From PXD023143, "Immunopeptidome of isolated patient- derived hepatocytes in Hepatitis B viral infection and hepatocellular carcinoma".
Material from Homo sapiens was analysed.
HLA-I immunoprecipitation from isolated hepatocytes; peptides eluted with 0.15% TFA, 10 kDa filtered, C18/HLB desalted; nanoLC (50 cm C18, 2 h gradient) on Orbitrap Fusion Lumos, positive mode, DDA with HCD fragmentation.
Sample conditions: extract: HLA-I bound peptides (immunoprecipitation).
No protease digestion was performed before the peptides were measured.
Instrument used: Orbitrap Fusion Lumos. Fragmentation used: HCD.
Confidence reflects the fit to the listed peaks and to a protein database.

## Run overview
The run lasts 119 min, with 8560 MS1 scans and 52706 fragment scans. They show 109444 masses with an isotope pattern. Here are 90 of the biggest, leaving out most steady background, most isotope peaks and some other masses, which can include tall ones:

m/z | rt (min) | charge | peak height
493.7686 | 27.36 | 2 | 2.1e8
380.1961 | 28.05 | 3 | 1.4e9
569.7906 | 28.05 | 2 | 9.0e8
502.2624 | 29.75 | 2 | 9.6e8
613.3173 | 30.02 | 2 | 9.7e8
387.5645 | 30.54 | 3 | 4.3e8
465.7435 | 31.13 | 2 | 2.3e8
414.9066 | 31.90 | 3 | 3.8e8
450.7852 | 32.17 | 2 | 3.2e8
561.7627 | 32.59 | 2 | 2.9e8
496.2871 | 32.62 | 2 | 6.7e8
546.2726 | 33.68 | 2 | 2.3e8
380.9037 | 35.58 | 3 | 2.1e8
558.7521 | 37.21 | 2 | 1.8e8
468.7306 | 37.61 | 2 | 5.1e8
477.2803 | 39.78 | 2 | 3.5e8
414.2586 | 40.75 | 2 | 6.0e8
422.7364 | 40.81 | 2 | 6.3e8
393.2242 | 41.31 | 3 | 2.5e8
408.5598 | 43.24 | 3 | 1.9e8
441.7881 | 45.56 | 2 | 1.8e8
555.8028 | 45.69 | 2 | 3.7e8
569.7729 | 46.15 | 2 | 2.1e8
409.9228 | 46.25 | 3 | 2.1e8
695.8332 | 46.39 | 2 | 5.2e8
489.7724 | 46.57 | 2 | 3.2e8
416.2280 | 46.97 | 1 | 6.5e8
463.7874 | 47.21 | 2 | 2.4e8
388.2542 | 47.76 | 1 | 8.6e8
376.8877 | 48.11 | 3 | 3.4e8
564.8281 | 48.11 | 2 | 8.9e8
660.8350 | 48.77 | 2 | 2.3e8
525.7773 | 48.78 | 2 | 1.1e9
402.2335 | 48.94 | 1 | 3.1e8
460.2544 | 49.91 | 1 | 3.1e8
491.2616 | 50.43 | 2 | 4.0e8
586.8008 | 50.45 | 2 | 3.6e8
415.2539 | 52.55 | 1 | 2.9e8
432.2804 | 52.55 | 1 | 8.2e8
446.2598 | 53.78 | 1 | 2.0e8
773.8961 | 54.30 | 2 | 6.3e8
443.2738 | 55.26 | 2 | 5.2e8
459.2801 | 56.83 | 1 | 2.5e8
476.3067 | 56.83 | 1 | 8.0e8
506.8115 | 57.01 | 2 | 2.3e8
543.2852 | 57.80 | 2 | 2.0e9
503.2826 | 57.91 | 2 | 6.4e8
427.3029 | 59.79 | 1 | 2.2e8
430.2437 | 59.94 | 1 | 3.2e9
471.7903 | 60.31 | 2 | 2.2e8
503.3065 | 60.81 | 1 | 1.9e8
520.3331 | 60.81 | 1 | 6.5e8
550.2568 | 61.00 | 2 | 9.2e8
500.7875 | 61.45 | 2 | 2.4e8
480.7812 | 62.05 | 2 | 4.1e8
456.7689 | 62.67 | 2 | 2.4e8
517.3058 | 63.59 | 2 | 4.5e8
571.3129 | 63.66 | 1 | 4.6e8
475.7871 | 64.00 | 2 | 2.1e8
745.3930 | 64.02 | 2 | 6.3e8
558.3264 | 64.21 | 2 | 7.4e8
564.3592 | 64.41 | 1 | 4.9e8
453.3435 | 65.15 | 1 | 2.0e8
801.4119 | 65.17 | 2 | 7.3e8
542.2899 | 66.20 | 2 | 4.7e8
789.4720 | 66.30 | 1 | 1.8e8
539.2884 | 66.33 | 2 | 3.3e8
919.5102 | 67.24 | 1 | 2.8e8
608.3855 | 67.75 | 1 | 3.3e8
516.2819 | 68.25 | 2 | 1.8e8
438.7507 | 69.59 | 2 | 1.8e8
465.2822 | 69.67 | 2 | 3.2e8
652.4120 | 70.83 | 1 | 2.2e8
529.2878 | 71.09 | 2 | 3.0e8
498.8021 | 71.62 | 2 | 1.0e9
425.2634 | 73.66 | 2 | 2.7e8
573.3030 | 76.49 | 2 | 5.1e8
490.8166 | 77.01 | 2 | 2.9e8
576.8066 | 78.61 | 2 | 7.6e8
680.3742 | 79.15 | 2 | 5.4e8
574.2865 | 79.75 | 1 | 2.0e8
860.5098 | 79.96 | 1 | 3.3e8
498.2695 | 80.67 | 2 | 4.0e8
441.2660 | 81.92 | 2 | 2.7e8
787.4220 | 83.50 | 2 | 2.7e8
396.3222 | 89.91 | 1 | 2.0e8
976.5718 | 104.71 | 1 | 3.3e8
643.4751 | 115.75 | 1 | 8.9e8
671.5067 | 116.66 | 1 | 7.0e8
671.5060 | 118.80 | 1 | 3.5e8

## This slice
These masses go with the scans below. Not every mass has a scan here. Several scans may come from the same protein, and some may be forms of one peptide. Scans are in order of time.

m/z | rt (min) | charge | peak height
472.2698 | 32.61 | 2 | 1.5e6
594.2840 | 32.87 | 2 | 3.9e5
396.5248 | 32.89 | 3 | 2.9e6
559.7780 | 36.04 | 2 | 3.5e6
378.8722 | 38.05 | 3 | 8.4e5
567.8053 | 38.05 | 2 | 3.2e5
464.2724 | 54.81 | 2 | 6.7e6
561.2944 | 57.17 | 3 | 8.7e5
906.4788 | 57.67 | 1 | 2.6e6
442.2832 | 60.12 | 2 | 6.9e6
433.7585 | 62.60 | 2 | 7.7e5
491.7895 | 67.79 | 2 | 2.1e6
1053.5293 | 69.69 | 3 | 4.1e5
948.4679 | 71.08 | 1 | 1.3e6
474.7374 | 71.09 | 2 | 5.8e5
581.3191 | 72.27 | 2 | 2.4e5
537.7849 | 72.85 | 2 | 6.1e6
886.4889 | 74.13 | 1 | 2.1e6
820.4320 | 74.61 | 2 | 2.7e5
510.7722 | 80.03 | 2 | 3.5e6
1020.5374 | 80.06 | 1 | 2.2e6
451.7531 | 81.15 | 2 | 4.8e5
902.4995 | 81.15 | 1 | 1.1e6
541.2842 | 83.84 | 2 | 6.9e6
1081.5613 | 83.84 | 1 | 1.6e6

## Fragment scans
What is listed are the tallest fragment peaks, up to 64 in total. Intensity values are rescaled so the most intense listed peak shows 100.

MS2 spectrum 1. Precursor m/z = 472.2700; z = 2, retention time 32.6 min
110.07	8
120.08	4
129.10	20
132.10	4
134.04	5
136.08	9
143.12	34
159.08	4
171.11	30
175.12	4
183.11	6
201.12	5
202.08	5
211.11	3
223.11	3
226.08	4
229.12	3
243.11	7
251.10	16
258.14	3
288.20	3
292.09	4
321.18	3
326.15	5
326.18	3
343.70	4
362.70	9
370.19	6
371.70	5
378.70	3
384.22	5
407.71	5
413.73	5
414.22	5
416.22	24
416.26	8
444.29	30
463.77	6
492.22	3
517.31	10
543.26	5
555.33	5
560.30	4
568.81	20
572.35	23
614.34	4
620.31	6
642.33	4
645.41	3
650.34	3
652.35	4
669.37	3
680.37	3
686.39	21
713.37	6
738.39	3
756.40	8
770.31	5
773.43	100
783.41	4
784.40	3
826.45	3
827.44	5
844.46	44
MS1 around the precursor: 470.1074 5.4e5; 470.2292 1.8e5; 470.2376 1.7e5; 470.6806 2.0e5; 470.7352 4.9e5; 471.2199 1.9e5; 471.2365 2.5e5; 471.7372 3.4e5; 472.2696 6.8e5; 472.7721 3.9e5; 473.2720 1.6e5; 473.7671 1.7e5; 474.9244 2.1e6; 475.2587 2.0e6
Peaks accounted for: 132.10 = y1 +L; 444.29 = y4 +GRV; 572.35 = y5 +Q; 686.39 = y6 +N; 343.70 = y6(2+); 773.43 = y7 +S; 844.46 = y8 +A; 171.11 = b2 +VA; 258.14 = b3 +S; 713.37 = b7; 555.33 = y5-NH3; 669.37 = y6-NH3; 756.40 = y7-NH3; 378.70 = y7-NH3(2+); 826.45 = y8-H2O; 827.44 = y8-NH3; 413.73 = y8-H2O(2+); 414.22 = y8-NH3(2+); 143.12 = a2; 159.08 = int AS; 202.08 = int SN; 243.11 = int NQ
Proposed sequence: VASNQGRVL
Assignment confidence: 0.99
From: Actin filament-associated protein 1-like 1 (AFAP1L1, Q8TED9)

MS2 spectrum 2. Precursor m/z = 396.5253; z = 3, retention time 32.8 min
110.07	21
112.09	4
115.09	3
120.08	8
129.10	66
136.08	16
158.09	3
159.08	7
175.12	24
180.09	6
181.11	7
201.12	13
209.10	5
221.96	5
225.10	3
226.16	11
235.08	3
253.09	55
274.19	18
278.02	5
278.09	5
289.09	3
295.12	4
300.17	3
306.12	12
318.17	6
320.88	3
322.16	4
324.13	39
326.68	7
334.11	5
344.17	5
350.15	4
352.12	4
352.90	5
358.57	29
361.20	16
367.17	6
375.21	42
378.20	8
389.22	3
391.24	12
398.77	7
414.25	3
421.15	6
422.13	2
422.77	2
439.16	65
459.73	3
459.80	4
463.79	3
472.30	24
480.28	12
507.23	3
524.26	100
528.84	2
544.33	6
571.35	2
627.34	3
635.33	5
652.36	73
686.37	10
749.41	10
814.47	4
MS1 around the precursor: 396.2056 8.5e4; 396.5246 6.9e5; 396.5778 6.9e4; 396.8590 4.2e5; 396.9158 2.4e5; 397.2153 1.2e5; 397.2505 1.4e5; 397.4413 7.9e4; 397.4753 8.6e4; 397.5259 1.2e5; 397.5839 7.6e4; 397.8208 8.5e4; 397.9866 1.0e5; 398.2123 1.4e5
Peaks accounted for: 175.12 = y1 +R; 361.20 = y2 +W; 524.26 = y3 +Y; 652.36 = y4 +K; 326.68 = y4(2+); 749.41 = y5 +P; 375.21 = y5(2+); 324.13 = b3 +DAH; 439.16 = b4 +D; 507.23 = b8(2+); 158.09 = y1-NH3; 344.17 = y2-NH3; 635.33 = y4-NH3; 318.17 = y4-NH3(2+); 306.12 = b3-H2O; 421.15 = b4-H2O; 159.08 = a2; 181.11 = int AH-CO; 209.10 = int AH; 225.10 = int HD-CO; 226.16 = int PK; 253.09 = int HD; 322.16 = int YW-CO; 350.15 = int YW; 389.22 = int PKY; 110.07 = immonium H; 112.09 = immonium R-NH3; 136.08 = immonium Y
Proposed sequence: DAHDPKYWR
Assignment confidence: 0.95
From: Histone-lysine N-methyltransferase 2B (KMT2B, Q9UMN6)

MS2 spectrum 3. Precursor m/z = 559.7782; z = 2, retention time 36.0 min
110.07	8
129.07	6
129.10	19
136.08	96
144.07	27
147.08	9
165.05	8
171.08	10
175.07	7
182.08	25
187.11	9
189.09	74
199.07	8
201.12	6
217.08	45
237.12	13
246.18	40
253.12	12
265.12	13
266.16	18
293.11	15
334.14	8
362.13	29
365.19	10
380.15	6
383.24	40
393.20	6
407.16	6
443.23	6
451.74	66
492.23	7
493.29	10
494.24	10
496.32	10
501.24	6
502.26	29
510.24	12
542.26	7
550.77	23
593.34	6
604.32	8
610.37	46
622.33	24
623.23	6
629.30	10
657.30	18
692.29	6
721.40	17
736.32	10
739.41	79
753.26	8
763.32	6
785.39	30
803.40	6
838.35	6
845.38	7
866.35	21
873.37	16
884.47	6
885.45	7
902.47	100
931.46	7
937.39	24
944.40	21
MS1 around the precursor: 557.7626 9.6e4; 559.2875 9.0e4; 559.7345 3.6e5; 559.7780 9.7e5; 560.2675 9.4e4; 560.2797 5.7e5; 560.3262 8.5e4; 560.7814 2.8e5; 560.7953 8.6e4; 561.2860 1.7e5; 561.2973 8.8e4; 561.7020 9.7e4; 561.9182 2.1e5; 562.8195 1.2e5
Peaks accounted for: 246.18 = y2 +KV; 383.24 = y3 +H; 496.32 = y4 +L; 610.37 = y5 +N; 739.41 = y6 +E; 902.47 = y7 +Y; 451.74 = y7(2+); 502.26 = y8(2+) +T; 217.08 = b2 +DT; 380.15 = b3 +Y; 623.23 = b5 +EN; 736.32 = b6 +L; 873.37 = b7 +H; 501.24 = b8(2+) +K; 593.34 = y5-NH3; 721.40 = y6-H2O; 884.47 = y7-H2O; 885.45 = y7-NH3; 443.23 = y7-NH3(2+); 199.07 = b2-H2O; 362.13 = b3-H2O; 492.23 = b8-H2O(2+); 189.09 = a2; 845.38 = a7; 550.77 = precursor-H2O(2+); 237.12 = int TY-CO; 265.12 = int TY; 266.16 = int HK; 293.11 = int YE; 365.19 = int NLH; 407.16 = int YEN; 493.29 = int NLHK; 494.24 = int ENLH; 110.07 = immonium H; 136.08 = immonium Y
Proposed sequence: DTYENLHKV
Assignment confidence: 0.99
From: Transferrin receptor protein 2 (TFR2, Q9UP52)

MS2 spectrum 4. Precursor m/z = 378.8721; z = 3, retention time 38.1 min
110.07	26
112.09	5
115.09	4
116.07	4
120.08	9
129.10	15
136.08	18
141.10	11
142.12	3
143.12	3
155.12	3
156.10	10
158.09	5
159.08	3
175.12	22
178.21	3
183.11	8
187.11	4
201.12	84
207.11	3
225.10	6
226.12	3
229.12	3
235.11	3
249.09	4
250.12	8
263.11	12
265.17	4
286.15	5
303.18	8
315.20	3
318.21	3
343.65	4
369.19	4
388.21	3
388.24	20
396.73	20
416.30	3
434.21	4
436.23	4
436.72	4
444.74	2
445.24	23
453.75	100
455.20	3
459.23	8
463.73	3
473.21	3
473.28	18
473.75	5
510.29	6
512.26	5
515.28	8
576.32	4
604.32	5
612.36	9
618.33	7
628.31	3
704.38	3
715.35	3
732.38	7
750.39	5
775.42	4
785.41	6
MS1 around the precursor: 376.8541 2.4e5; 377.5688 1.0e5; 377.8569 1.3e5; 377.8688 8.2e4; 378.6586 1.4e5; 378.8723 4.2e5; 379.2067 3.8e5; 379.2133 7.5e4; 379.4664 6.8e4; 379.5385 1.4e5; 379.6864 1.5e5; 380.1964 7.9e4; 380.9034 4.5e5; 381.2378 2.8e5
Peaks accounted for: 175.12 = y1 +R; 303.18 = y2 +Q; 473.28 = y4 +GI; 315.20 = y5(2+) +R; 396.73 = y6(2+) +Y; 453.75 = y7(2+) +N; 510.29 = y8(2+) +I; 229.12 = b2 +DI; 158.09 = y1-NH3; 286.15 = y2-NH3; 612.36 = y5-NH3; 775.42 = y6-NH3; 388.21 = y6-NH3(2+); 445.24 = y7-NH3(2+); 201.12 = a2; 434.21 = int NYR; 112.09 = immonium R-NH3; 136.08 = immonium Y
Proposed sequence: DINYRGIQR
Assignment confidence: 0.99
From: Nebulin (NEB, P20929)

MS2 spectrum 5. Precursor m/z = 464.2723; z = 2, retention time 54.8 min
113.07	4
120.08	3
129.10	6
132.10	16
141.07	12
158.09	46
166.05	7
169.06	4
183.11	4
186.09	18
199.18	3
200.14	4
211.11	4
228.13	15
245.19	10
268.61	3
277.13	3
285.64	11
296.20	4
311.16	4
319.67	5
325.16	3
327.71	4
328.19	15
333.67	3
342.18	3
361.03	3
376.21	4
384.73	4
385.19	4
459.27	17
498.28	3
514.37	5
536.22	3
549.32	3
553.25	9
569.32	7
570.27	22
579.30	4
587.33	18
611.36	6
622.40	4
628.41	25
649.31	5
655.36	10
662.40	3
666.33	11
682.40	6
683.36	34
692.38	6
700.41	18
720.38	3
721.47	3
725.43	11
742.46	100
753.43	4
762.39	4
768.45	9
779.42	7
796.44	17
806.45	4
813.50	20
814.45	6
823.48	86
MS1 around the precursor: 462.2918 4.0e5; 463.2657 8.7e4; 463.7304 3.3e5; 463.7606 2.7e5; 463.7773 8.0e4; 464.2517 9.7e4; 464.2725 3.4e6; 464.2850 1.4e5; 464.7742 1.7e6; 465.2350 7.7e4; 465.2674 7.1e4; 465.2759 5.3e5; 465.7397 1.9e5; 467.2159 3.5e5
Peaks accounted for: 132.10 = y1 +L; 245.19 = y2 +L; 514.37 = y4 +RL; 628.41 = y5 +N; 742.46 = y6 +N; 813.50 = y7 +A; 186.09 = b2 +NA; 570.27 = b5 +NNR; 285.64 = b5(2+); 683.36 = b6 +L; 342.18 = b6(2+); 796.44 = b7 +L; 725.43 = y6-NH3; 169.06 = b2-NH3; 553.25 = b5-NH3; 277.13 = b5-NH3(2+); 666.33 = b6-NH3; 333.67 = b6-NH3(2+); 779.42 = b7-NH3; 158.09 = a2; 655.36 = a6; 768.45 = a7; 385.19 = int NNR; 498.28 = int NNRL
Proposed sequence: NANNRLLL
Assignment confidence: 0.99
From: SWI/SNF-related matrix-associated actin-dependent regulator of chromatin subfamily A containing DEAD/H box 1 (SMARCAD1, Q9H4L7)

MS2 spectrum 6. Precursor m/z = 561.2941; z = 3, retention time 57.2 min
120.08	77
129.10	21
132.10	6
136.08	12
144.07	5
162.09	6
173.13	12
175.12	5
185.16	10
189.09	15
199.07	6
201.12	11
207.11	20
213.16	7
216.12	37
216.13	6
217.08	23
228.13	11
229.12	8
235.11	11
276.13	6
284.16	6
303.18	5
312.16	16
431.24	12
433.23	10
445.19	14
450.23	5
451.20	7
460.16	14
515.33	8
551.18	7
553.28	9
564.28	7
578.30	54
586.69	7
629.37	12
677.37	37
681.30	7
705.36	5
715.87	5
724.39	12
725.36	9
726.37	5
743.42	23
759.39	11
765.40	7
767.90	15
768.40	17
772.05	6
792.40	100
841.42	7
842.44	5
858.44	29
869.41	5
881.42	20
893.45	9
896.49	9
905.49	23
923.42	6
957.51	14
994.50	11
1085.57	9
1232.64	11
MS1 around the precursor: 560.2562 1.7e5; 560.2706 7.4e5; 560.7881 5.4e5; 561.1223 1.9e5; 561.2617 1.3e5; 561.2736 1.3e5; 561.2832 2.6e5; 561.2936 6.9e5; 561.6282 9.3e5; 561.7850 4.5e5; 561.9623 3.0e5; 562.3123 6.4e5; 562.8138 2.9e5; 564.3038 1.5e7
Peaks accounted for: 132.10 = y1 +L; 515.33 = y4 +NRL; 629.37 = y5 +N; 743.42 = y6 +N; 858.44 = y7 +D; 957.51 = y8 +V; 1085.57 = y9 +Q; 1232.64 = y10 +F; 724.39 = y12(2+) +SK; 767.90 = y13(2+) +S; 235.11 = b2 +FS; 450.23 = b4 +SK; 725.36 = b6 +FQ; 841.42 = y7-NH3; 715.87 = y12-NH3(2+); 759.39 = y13-NH3(2+); 207.11 = a2; 120.08 = immonium F; 768.40 = y13(2+) isotope
Proposed sequence: FSSKFQVDNNNRLL
Assignment confidence: 0.99
From: Alpha-2-macroglobulin (A2M, P01023)

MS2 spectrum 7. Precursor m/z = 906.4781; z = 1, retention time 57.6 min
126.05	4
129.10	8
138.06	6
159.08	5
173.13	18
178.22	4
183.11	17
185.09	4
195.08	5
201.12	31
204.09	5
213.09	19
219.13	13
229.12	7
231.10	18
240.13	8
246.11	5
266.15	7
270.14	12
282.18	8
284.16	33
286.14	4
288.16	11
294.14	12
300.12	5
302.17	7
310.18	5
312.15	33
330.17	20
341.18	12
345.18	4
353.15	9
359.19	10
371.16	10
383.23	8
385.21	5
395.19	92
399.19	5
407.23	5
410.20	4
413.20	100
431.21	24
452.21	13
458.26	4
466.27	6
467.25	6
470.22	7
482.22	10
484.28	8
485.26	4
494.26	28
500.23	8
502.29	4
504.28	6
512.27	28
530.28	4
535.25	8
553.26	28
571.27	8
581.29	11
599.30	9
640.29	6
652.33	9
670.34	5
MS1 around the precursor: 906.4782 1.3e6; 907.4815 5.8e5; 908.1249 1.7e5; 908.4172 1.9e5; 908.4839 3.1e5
Peaks accounted for: 219.13 = y2 +SL; 231.10 = b2 +ET; 330.17 = b3 +V; 431.21 = b4 +T; 530.28 = b5 +V; 201.12 = y2-H2O; 359.19 = y4-H2O; 458.26 = y5-H2O; 413.20 = b4-H2O; 512.27 = b5-H2O; 599.30 = b6-H2O; 670.34 = b7-H2O; 302.17 = a3; 502.29 = a5; 246.11 = int SAS; 270.14 = int TVS-H2O; 288.16 = int TVS; 345.18 = int VSAS
Proposed sequence: ETVTVSASL
Assignment confidence: 0.99
From: Alpha-2-macroglobulin (A2M, P01023) (or a close relative)

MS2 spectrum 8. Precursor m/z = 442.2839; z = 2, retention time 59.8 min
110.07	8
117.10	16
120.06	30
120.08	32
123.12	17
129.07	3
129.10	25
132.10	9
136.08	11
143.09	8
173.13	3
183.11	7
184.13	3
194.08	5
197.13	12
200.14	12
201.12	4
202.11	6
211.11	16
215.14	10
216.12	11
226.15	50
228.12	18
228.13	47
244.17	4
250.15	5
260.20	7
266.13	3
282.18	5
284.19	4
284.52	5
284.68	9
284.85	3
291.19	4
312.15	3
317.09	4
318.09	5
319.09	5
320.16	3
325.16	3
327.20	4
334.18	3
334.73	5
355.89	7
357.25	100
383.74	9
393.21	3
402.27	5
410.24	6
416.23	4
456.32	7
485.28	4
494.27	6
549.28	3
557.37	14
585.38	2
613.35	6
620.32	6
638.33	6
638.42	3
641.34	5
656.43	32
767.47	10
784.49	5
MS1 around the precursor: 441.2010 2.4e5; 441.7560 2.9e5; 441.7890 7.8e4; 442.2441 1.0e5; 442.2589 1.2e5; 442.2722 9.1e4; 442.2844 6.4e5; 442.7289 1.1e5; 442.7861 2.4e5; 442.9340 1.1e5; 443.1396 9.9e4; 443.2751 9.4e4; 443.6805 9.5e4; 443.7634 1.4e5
Peaks accounted for: 132.10 = y1 +I; 260.20 = y2 +K; 357.25 = y3 +P; 456.32 = y4 +V; 557.37 = y5 +T; 656.43 = y6 +V; 784.49 = y7 +Q; 228.13 = b2 +VQ; 327.20 = b3 +V; 638.42 = y6-H2O; 767.47 = y7-NH3; 383.74 = y7-H2O(2+); 211.11 = b2-NH3; 410.24 = b4-H2O; 200.14 = a2; 173.13 = int VT-CO; 183.11 = int VT-H2O; 197.13 = int VP; 201.12 = int VT; 226.15 = int PK
Proposed sequence: VQVTVPKI
Assignment confidence: 0.99
From: Alpha-2-macroglobulin (A2M, P01023)

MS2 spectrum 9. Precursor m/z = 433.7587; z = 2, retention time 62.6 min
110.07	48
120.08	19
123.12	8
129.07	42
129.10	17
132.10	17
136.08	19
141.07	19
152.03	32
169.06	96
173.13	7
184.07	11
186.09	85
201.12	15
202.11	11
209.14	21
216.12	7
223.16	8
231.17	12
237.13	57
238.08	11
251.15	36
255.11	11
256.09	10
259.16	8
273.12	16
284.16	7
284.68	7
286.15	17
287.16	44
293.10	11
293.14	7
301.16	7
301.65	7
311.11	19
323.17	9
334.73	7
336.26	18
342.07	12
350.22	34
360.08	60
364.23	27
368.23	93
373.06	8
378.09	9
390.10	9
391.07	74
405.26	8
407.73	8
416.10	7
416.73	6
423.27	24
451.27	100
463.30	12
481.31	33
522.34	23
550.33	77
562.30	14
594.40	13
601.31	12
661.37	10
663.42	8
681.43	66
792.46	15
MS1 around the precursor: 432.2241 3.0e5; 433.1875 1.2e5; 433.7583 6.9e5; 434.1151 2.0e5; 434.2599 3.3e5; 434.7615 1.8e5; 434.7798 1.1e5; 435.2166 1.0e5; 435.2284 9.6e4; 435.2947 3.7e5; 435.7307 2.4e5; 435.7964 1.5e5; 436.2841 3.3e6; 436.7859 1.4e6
Peaks accounted for: 132.10 = y1 +I; 231.17 = y2 +V; 368.23 = y3 +H; 481.31 = y4 +I; 594.40 = y5 +L; 681.43 = y6 +S; 186.09 = b2 +GQ; 273.12 = b3 +S; 350.22 = y3-H2O; 463.30 = y4-H2O; 663.42 = y6-H2O; 792.46 = y7-NH3; 169.06 = b2-NH3; 255.11 = b3-H2O; 256.09 = b3-NH3; 364.23 = int LIH; 451.27 = int SLIH; 110.07 = immonium H
Proposed sequence: GQSLIHVI
Assignment confidence: 0.99
From: Protein SLC31A2 (SLC31A2, O15432)

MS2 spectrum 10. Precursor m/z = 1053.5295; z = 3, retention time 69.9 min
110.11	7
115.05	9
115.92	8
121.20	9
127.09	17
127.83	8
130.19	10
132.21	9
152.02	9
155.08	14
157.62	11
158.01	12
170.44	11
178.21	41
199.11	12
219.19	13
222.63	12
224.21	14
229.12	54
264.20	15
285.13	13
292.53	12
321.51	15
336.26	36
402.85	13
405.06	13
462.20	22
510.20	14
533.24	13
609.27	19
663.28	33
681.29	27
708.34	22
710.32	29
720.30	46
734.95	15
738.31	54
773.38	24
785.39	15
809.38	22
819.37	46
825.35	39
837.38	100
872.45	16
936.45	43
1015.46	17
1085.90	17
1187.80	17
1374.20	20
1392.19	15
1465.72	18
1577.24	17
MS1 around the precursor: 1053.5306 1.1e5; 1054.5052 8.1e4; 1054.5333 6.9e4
Peaks accounted for: no ion series assigned
Proposed sequence: none found

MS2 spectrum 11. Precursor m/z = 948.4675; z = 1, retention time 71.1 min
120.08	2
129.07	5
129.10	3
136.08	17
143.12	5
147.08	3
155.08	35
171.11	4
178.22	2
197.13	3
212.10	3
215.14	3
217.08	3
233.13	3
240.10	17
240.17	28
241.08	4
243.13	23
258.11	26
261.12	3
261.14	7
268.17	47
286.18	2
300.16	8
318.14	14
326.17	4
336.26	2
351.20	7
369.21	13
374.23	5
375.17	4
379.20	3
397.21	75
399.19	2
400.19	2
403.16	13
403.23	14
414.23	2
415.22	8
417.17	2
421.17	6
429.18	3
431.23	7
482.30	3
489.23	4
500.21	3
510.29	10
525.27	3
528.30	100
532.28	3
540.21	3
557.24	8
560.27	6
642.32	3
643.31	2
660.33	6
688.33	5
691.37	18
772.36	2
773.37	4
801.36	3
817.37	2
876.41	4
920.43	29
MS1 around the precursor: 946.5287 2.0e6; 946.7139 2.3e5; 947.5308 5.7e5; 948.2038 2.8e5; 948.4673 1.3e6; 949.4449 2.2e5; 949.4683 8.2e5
Peaks accounted for: 261.14 = y2 +EI; 374.23 = y3 +I; 528.30 = y5 +PG; 691.37 = y6 +Y; 258.11 = b2 +EQ; 421.17 = b3 +Y; 688.33 = b6 +PGI; 817.37 = b7 +E; 243.13 = y2-H2O; 510.29 = y5-H2O; 500.21 = b4-H2O; 557.24 = b5-H2O; 660.33 = a6; 268.17 = int PGI; 300.16 = int GIE; 318.14 = int YPG; 397.21 = int PGIE; 431.23 = int YPGI; 136.08 = immonium Y
Proposed sequence: EQYPGIEI
Assignment confidence: 0.99
From: Migration and invasion enhancer 1 (MIEN1, Q9BRT3)

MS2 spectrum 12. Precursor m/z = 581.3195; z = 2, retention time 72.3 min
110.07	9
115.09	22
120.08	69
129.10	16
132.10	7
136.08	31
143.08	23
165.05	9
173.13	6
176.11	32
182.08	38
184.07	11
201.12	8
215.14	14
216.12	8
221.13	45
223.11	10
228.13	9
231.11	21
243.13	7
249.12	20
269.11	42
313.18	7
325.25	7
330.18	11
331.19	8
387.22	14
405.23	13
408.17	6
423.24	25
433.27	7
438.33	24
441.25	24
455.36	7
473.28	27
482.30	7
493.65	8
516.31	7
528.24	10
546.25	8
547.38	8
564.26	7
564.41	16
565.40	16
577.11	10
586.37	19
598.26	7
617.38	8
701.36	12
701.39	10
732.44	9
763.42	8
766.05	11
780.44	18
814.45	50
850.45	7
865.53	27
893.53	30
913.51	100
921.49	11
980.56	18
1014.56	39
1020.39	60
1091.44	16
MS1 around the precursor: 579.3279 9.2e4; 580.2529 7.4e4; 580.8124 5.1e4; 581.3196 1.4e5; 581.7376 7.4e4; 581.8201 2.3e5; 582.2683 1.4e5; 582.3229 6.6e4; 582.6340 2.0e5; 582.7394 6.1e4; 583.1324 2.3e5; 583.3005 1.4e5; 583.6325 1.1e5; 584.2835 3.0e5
Peaks accounted for: 182.08 = y1 +Y; 269.11 = y2 +S; 701.36 = y5 +RYI; 814.45 = y6 +I; 913.51 = y7 +V; 1014.56 = y8 +T; 249.12 = b2 +FT; 617.38 = b5 +VIR; 780.44 = b6 +Y; 893.53 = b7 +I; 980.56 = b8 +S; 231.11 = b2-H2O; 330.18 = b3-H2O; 763.42 = b6-NH3; 221.13 = a2; 865.53 = a7; 173.13 = int TV-CO; 201.12 = int TV; 120.08 = immonium F; 136.08 = immonium Y
Proposed sequence: FTVIRYISY
Assignment confidence: 0.99
From: Glutamyl aminopeptidase (ENPEP, Q07075)

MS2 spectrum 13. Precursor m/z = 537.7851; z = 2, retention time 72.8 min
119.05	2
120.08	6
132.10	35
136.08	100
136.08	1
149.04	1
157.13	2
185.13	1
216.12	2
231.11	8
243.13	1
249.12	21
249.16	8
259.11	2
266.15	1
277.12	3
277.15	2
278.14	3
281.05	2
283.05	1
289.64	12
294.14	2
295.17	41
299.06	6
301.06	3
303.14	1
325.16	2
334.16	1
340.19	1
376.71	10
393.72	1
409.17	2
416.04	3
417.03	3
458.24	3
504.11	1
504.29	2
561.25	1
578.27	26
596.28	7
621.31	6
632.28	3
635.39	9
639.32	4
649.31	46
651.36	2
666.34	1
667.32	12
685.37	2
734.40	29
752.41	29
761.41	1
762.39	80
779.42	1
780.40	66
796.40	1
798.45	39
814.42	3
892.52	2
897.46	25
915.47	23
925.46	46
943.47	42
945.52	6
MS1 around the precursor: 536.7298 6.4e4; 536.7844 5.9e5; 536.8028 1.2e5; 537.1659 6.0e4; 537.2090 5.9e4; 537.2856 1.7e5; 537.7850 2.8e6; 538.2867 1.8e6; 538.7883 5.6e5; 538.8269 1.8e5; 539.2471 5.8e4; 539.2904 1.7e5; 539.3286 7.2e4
Peaks accounted for: 132.10 = y1 +I; 295.17 = y2 +Y; 635.39 = y5 +RAL; 798.45 = y6 +Y; 945.52 = y7 +F; 277.12 = b2 +EF; 596.28 = b4 +YR; 667.32 = b5 +A; 334.16 = b5(2+); 780.40 = b6 +L; 943.47 = b7 +Y; 277.15 = y2-H2O; 259.11 = b2-H2O; 578.27 = b4-H2O; 289.64 = b4-H2O(2+); 649.31 = b5-H2O; 325.16 = b5-H2O(2+); 762.39 = b6-H2O; 925.46 = b7-H2O; 249.12 = a2; 639.32 = a5; 752.41 = a6; 915.47 = a7; 157.13 = int AL-CO; 185.13 = int AL; 504.29 = int YRAL; 120.08 = immonium F; 136.08 = immonium Y
Proposed sequence: EFYRALYI
Assignment confidence: 0.99
From: Caspase recruitment domain-containing protein 19 (CARD19, Q96LW7)

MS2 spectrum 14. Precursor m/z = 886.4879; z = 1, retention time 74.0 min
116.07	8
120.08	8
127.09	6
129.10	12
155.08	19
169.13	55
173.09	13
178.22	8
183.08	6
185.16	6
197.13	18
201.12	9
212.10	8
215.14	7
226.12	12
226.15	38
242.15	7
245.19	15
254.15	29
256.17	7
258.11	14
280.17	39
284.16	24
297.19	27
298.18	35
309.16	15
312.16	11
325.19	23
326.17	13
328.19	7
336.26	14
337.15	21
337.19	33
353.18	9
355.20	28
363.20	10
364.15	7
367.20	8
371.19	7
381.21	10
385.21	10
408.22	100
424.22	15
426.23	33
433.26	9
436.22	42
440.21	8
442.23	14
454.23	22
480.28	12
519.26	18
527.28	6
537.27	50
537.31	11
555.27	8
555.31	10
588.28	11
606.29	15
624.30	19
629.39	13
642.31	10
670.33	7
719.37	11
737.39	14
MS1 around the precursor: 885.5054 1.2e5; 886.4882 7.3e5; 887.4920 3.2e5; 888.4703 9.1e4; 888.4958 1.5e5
Peaks accounted for: 245.19 = y2 +LL; 433.26 = y4 +TS; 629.39 = y6 +PV; 258.11 = b3 +EAG; 454.23 = b5 +PV; 555.27 = b6 +T; 642.31 = b7 +S; 337.15 = b4-H2O; 436.22 = b5-H2O; 537.27 = b6-H2O; 624.30 = b7-H2O; 737.39 = b8-H2O; 173.09 = a2; 426.23 = a5; 527.28 = a6; 226.12 = int AGP; 254.15 = int GPV; 280.17 = int PVT-H2O; 298.18 = int PVT; 325.19 = int AGPV; 355.20 = int GPVT; 385.21 = int PVTS
Proposed sequence: EAGPVTSLL
Assignment confidence: 0.90
From: WD repeat-containing protein 72 (WDR72, Q3MJ13)

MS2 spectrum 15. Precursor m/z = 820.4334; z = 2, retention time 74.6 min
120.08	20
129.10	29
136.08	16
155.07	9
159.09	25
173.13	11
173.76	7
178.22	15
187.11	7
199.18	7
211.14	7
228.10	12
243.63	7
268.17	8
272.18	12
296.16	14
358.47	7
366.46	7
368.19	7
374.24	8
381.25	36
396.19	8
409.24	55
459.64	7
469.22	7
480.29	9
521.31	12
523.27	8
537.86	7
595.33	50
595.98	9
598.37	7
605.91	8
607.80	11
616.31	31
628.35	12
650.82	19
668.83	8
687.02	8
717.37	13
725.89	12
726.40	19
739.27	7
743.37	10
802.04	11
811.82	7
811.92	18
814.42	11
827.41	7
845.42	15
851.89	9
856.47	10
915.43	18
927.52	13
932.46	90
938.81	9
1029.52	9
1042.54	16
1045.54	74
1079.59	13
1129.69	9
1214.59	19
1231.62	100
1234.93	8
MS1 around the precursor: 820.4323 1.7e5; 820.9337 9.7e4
Peaks accounted for: 717.37 = y6; 845.42 = y7 +Q; 932.46 = y8 +S; 1045.54 = y9 +L; 523.27 = y9(2+); 1231.62 = y10 +W; 616.31 = y10(2+); 296.16 = b3 +[Gln->pyro-Glu]-QAL; 409.24 = b4 +I; 595.33 = b5 +W; 1079.59 = b9; 725.89 = b12(2+) +QKD; 827.41 = y7-H2O; 915.43 = y8-NH3; 1214.59 = y10-NH3; 607.80 = y10-NH3(2+); 268.17 = a3; 381.25 = a4; 811.92 = precursor-NH3(2+); 159.09 = immonium W; 726.40 = b12(2+) isotope
Proposed sequence: [Gln->pyro-Glu]-QALIWLSQRQKDNG
Assignment confidence: 0.98
From: Alpha-2-macroglobulin (A2M, P01023)

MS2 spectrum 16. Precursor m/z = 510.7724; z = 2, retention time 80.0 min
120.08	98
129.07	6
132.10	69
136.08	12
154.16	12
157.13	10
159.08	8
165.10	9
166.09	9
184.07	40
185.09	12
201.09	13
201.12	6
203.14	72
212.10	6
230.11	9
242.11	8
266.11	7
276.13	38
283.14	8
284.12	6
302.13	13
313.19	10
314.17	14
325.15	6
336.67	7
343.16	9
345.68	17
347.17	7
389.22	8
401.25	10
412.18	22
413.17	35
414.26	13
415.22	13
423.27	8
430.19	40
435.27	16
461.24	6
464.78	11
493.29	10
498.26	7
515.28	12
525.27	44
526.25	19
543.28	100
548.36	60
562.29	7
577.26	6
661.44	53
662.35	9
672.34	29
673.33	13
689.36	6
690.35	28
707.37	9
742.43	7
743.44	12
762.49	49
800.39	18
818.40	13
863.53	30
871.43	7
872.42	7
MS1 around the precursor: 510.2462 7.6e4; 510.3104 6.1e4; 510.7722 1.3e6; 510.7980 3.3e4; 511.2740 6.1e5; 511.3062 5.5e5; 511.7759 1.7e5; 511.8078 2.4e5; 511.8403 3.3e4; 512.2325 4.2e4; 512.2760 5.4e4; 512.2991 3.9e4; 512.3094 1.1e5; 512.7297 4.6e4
Peaks accounted for: 132.10 = y1 +L; 203.14 = y2 +A; 230.11 = b2 +QT; 430.19 = b4 +AE; 543.28 = b5 +I; 690.35 = b6 +F; 818.40 = b7 +Q; 313.19 = y3-H2O; 314.17 = y3-NH3; 461.24 = y4-NH3; 212.10 = b2-H2O; 283.14 = b3-H2O; 284.12 = b3-NH3; 412.18 = b4-H2O; 413.17 = b4-NH3; 525.27 = b5-H2O; 526.25 = b5-NH3; 672.34 = b6-H2O; 673.33 = b6-NH3; 800.39 = b7-H2O; 871.43 = b8-H2O; 872.42 = b8-NH3; 515.28 = a5; 662.35 = a6; 201.09 = int AE; 276.13 = int FQ; 302.13 = int TAE; 347.17 = int FQA; 389.22 = int IFQ; 415.22 = int TAEI; 120.08 = immonium F
Proposed sequence: QTAEIFQAL
Assignment confidence: 0.99
From: Activated CDC42 kinase 1 (TNK2, Q07912)

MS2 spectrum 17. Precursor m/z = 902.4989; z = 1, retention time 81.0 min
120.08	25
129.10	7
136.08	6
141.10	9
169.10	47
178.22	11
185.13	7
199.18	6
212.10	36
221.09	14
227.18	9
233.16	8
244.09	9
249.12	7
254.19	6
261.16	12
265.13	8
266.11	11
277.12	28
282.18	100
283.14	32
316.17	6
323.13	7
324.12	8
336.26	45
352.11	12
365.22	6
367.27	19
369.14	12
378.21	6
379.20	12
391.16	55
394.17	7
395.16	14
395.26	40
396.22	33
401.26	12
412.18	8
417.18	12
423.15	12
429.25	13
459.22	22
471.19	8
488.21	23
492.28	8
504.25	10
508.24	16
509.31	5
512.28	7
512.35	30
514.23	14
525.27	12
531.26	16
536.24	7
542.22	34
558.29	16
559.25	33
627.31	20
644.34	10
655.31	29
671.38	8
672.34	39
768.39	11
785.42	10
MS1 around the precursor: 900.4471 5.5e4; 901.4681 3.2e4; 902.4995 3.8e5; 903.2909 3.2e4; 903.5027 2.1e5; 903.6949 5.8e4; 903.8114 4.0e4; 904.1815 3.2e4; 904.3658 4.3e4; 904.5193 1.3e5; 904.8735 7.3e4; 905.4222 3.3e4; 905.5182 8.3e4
Peaks accounted for: 512.35 = y5; 277.12 = b2 +FE; 391.16 = b3 +N; 488.21 = b4 +P; 559.25 = b5 +A; 672.34 = b6 +L; 785.42 = b7 +L; 471.19 = b4-NH3; 542.22 = b5-NH3; 655.31 = b6-NH3; 768.39 = b7-NH3; 249.12 = a2; 531.26 = a5; 644.34 = a6; 282.18 = int PAL; 283.14 = int NPA; 395.26 = int PALL; 396.22 = int NPAL; 412.18 = int ENPA; 120.08 = immonium F
Proposed sequence: FENPALLV
Assignment confidence: 0.99
From: Probable C-mannosyltransferase DPY19L4 (DPY19L4, Q7Z388)

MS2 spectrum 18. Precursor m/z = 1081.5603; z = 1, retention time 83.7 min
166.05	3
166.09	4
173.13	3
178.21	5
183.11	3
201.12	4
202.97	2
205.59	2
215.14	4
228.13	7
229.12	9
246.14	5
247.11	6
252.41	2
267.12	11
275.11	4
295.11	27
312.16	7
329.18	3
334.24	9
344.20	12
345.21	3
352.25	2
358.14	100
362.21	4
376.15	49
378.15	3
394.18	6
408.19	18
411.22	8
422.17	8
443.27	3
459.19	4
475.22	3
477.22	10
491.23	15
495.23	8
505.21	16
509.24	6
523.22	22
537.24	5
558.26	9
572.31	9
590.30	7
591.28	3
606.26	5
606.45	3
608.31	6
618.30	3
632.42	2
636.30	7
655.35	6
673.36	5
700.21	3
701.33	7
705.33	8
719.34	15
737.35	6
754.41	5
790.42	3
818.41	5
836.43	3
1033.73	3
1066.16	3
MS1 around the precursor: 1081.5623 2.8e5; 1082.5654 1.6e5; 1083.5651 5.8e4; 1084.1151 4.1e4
Peaks accounted for: 246.14 = y2 +QV; 345.21 = y3 +V; 229.12 = b2 +EV; 376.15 = b3 +M[Oxidation]; 523.22 = b4 +F; 636.30 = b5 +L; 737.35 = b6 +T; 228.13 = y2-H2O; 312.16 = b3-CH4SO; 505.21 = b4-H2O; 572.31 = b5-CH4SO; 618.30 = b5-H2O; 673.36 = b6-CH4SO; 719.34 = b6-H2O; 818.41 = b7-H2O; 201.12 = a2; 495.23 = a4; 608.31 = a5; 329.18 = int TVQ; 344.20 = int FLT-H2O; 362.21 = int FLT; 394.18 = int VM[Oxidation]F; 408.19 = int M[Oxidation]FL; 509.24 = int M[Oxidation]FLT
Proposed sequence: EVM[Oxidation]FLTVQV
Assignment confidence: 0.99
From: Alpha-2-macroglobulin (A2M, P01023)

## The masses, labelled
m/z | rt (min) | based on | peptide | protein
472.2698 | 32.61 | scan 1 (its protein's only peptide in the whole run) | VASNQGRVL | AFAP1L1 (rests on one peptide)
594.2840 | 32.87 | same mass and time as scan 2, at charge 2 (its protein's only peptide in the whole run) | DAHDPKYWR | KMT2B (rests on one peptide)
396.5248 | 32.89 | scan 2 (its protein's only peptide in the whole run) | DAHDPKYWR | KMT2B (rests on one peptide)
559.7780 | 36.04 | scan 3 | DTYENLHKV | TFR2
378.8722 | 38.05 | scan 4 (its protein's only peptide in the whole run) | DINYRGIQR | NEB (rests on one peptide)
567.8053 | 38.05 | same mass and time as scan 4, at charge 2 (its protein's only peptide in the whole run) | DINYRGIQR | NEB (rests on one peptide)
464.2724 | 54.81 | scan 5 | NANNRLLL | SMARCAD1
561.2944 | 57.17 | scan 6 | FSSKFQVDNNNRLL | A2M
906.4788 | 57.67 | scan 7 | ETVTVSASL | A2M (or a close relative)
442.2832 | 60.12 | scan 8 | VQVTVPKI | A2M
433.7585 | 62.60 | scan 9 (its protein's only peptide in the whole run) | GQSLIHVI | SLC31A2 (rests on one peptide)
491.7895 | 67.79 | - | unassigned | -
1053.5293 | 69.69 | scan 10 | unassigned | -
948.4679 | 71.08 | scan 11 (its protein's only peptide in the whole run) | EQYPGIEI | MIEN1 (rests on one peptide)
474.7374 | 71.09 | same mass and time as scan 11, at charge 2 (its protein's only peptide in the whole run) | EQYPGIEI | MIEN1 (rests on one peptide)
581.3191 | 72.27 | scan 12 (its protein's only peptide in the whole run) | FTVIRYISY | ENPEP (rests on one peptide)
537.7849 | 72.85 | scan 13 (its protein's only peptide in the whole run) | EFYRALYI | CARD19 (rests on one peptide)
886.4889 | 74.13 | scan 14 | EAGPVTSLL | WDR72
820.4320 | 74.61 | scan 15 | [Gln->pyro-Glu]-QALIWLSQRQKDNG | A2M
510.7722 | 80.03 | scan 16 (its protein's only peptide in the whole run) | QTAEIFQAL | TNK2 (rests on one peptide)
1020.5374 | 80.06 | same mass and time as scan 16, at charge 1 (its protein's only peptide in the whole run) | QTAEIFQAL | TNK2 (rests on one peptide)
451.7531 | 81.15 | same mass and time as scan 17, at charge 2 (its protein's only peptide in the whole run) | FENPALLV | DPY19L4 (rests on one peptide)
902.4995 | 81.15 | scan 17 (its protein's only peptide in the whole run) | FENPALLV | DPY19L4 (rests on one peptide)
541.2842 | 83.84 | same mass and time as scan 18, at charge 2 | EVM[Oxidation]FLTVQV | A2M
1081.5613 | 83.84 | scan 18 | EVM[Oxidation]FLTVQV | A2M

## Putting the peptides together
- Scans 6, 7, 8, 15 and 18: 5 peptides of Alpha-2-macroglobulin (A2M, P01023). These scans cover residues 56-64, 99-107, 231-238, 1065-1078 and 1286-1299 of its 1474 residues. 1 of the peptides could also come from a close relative.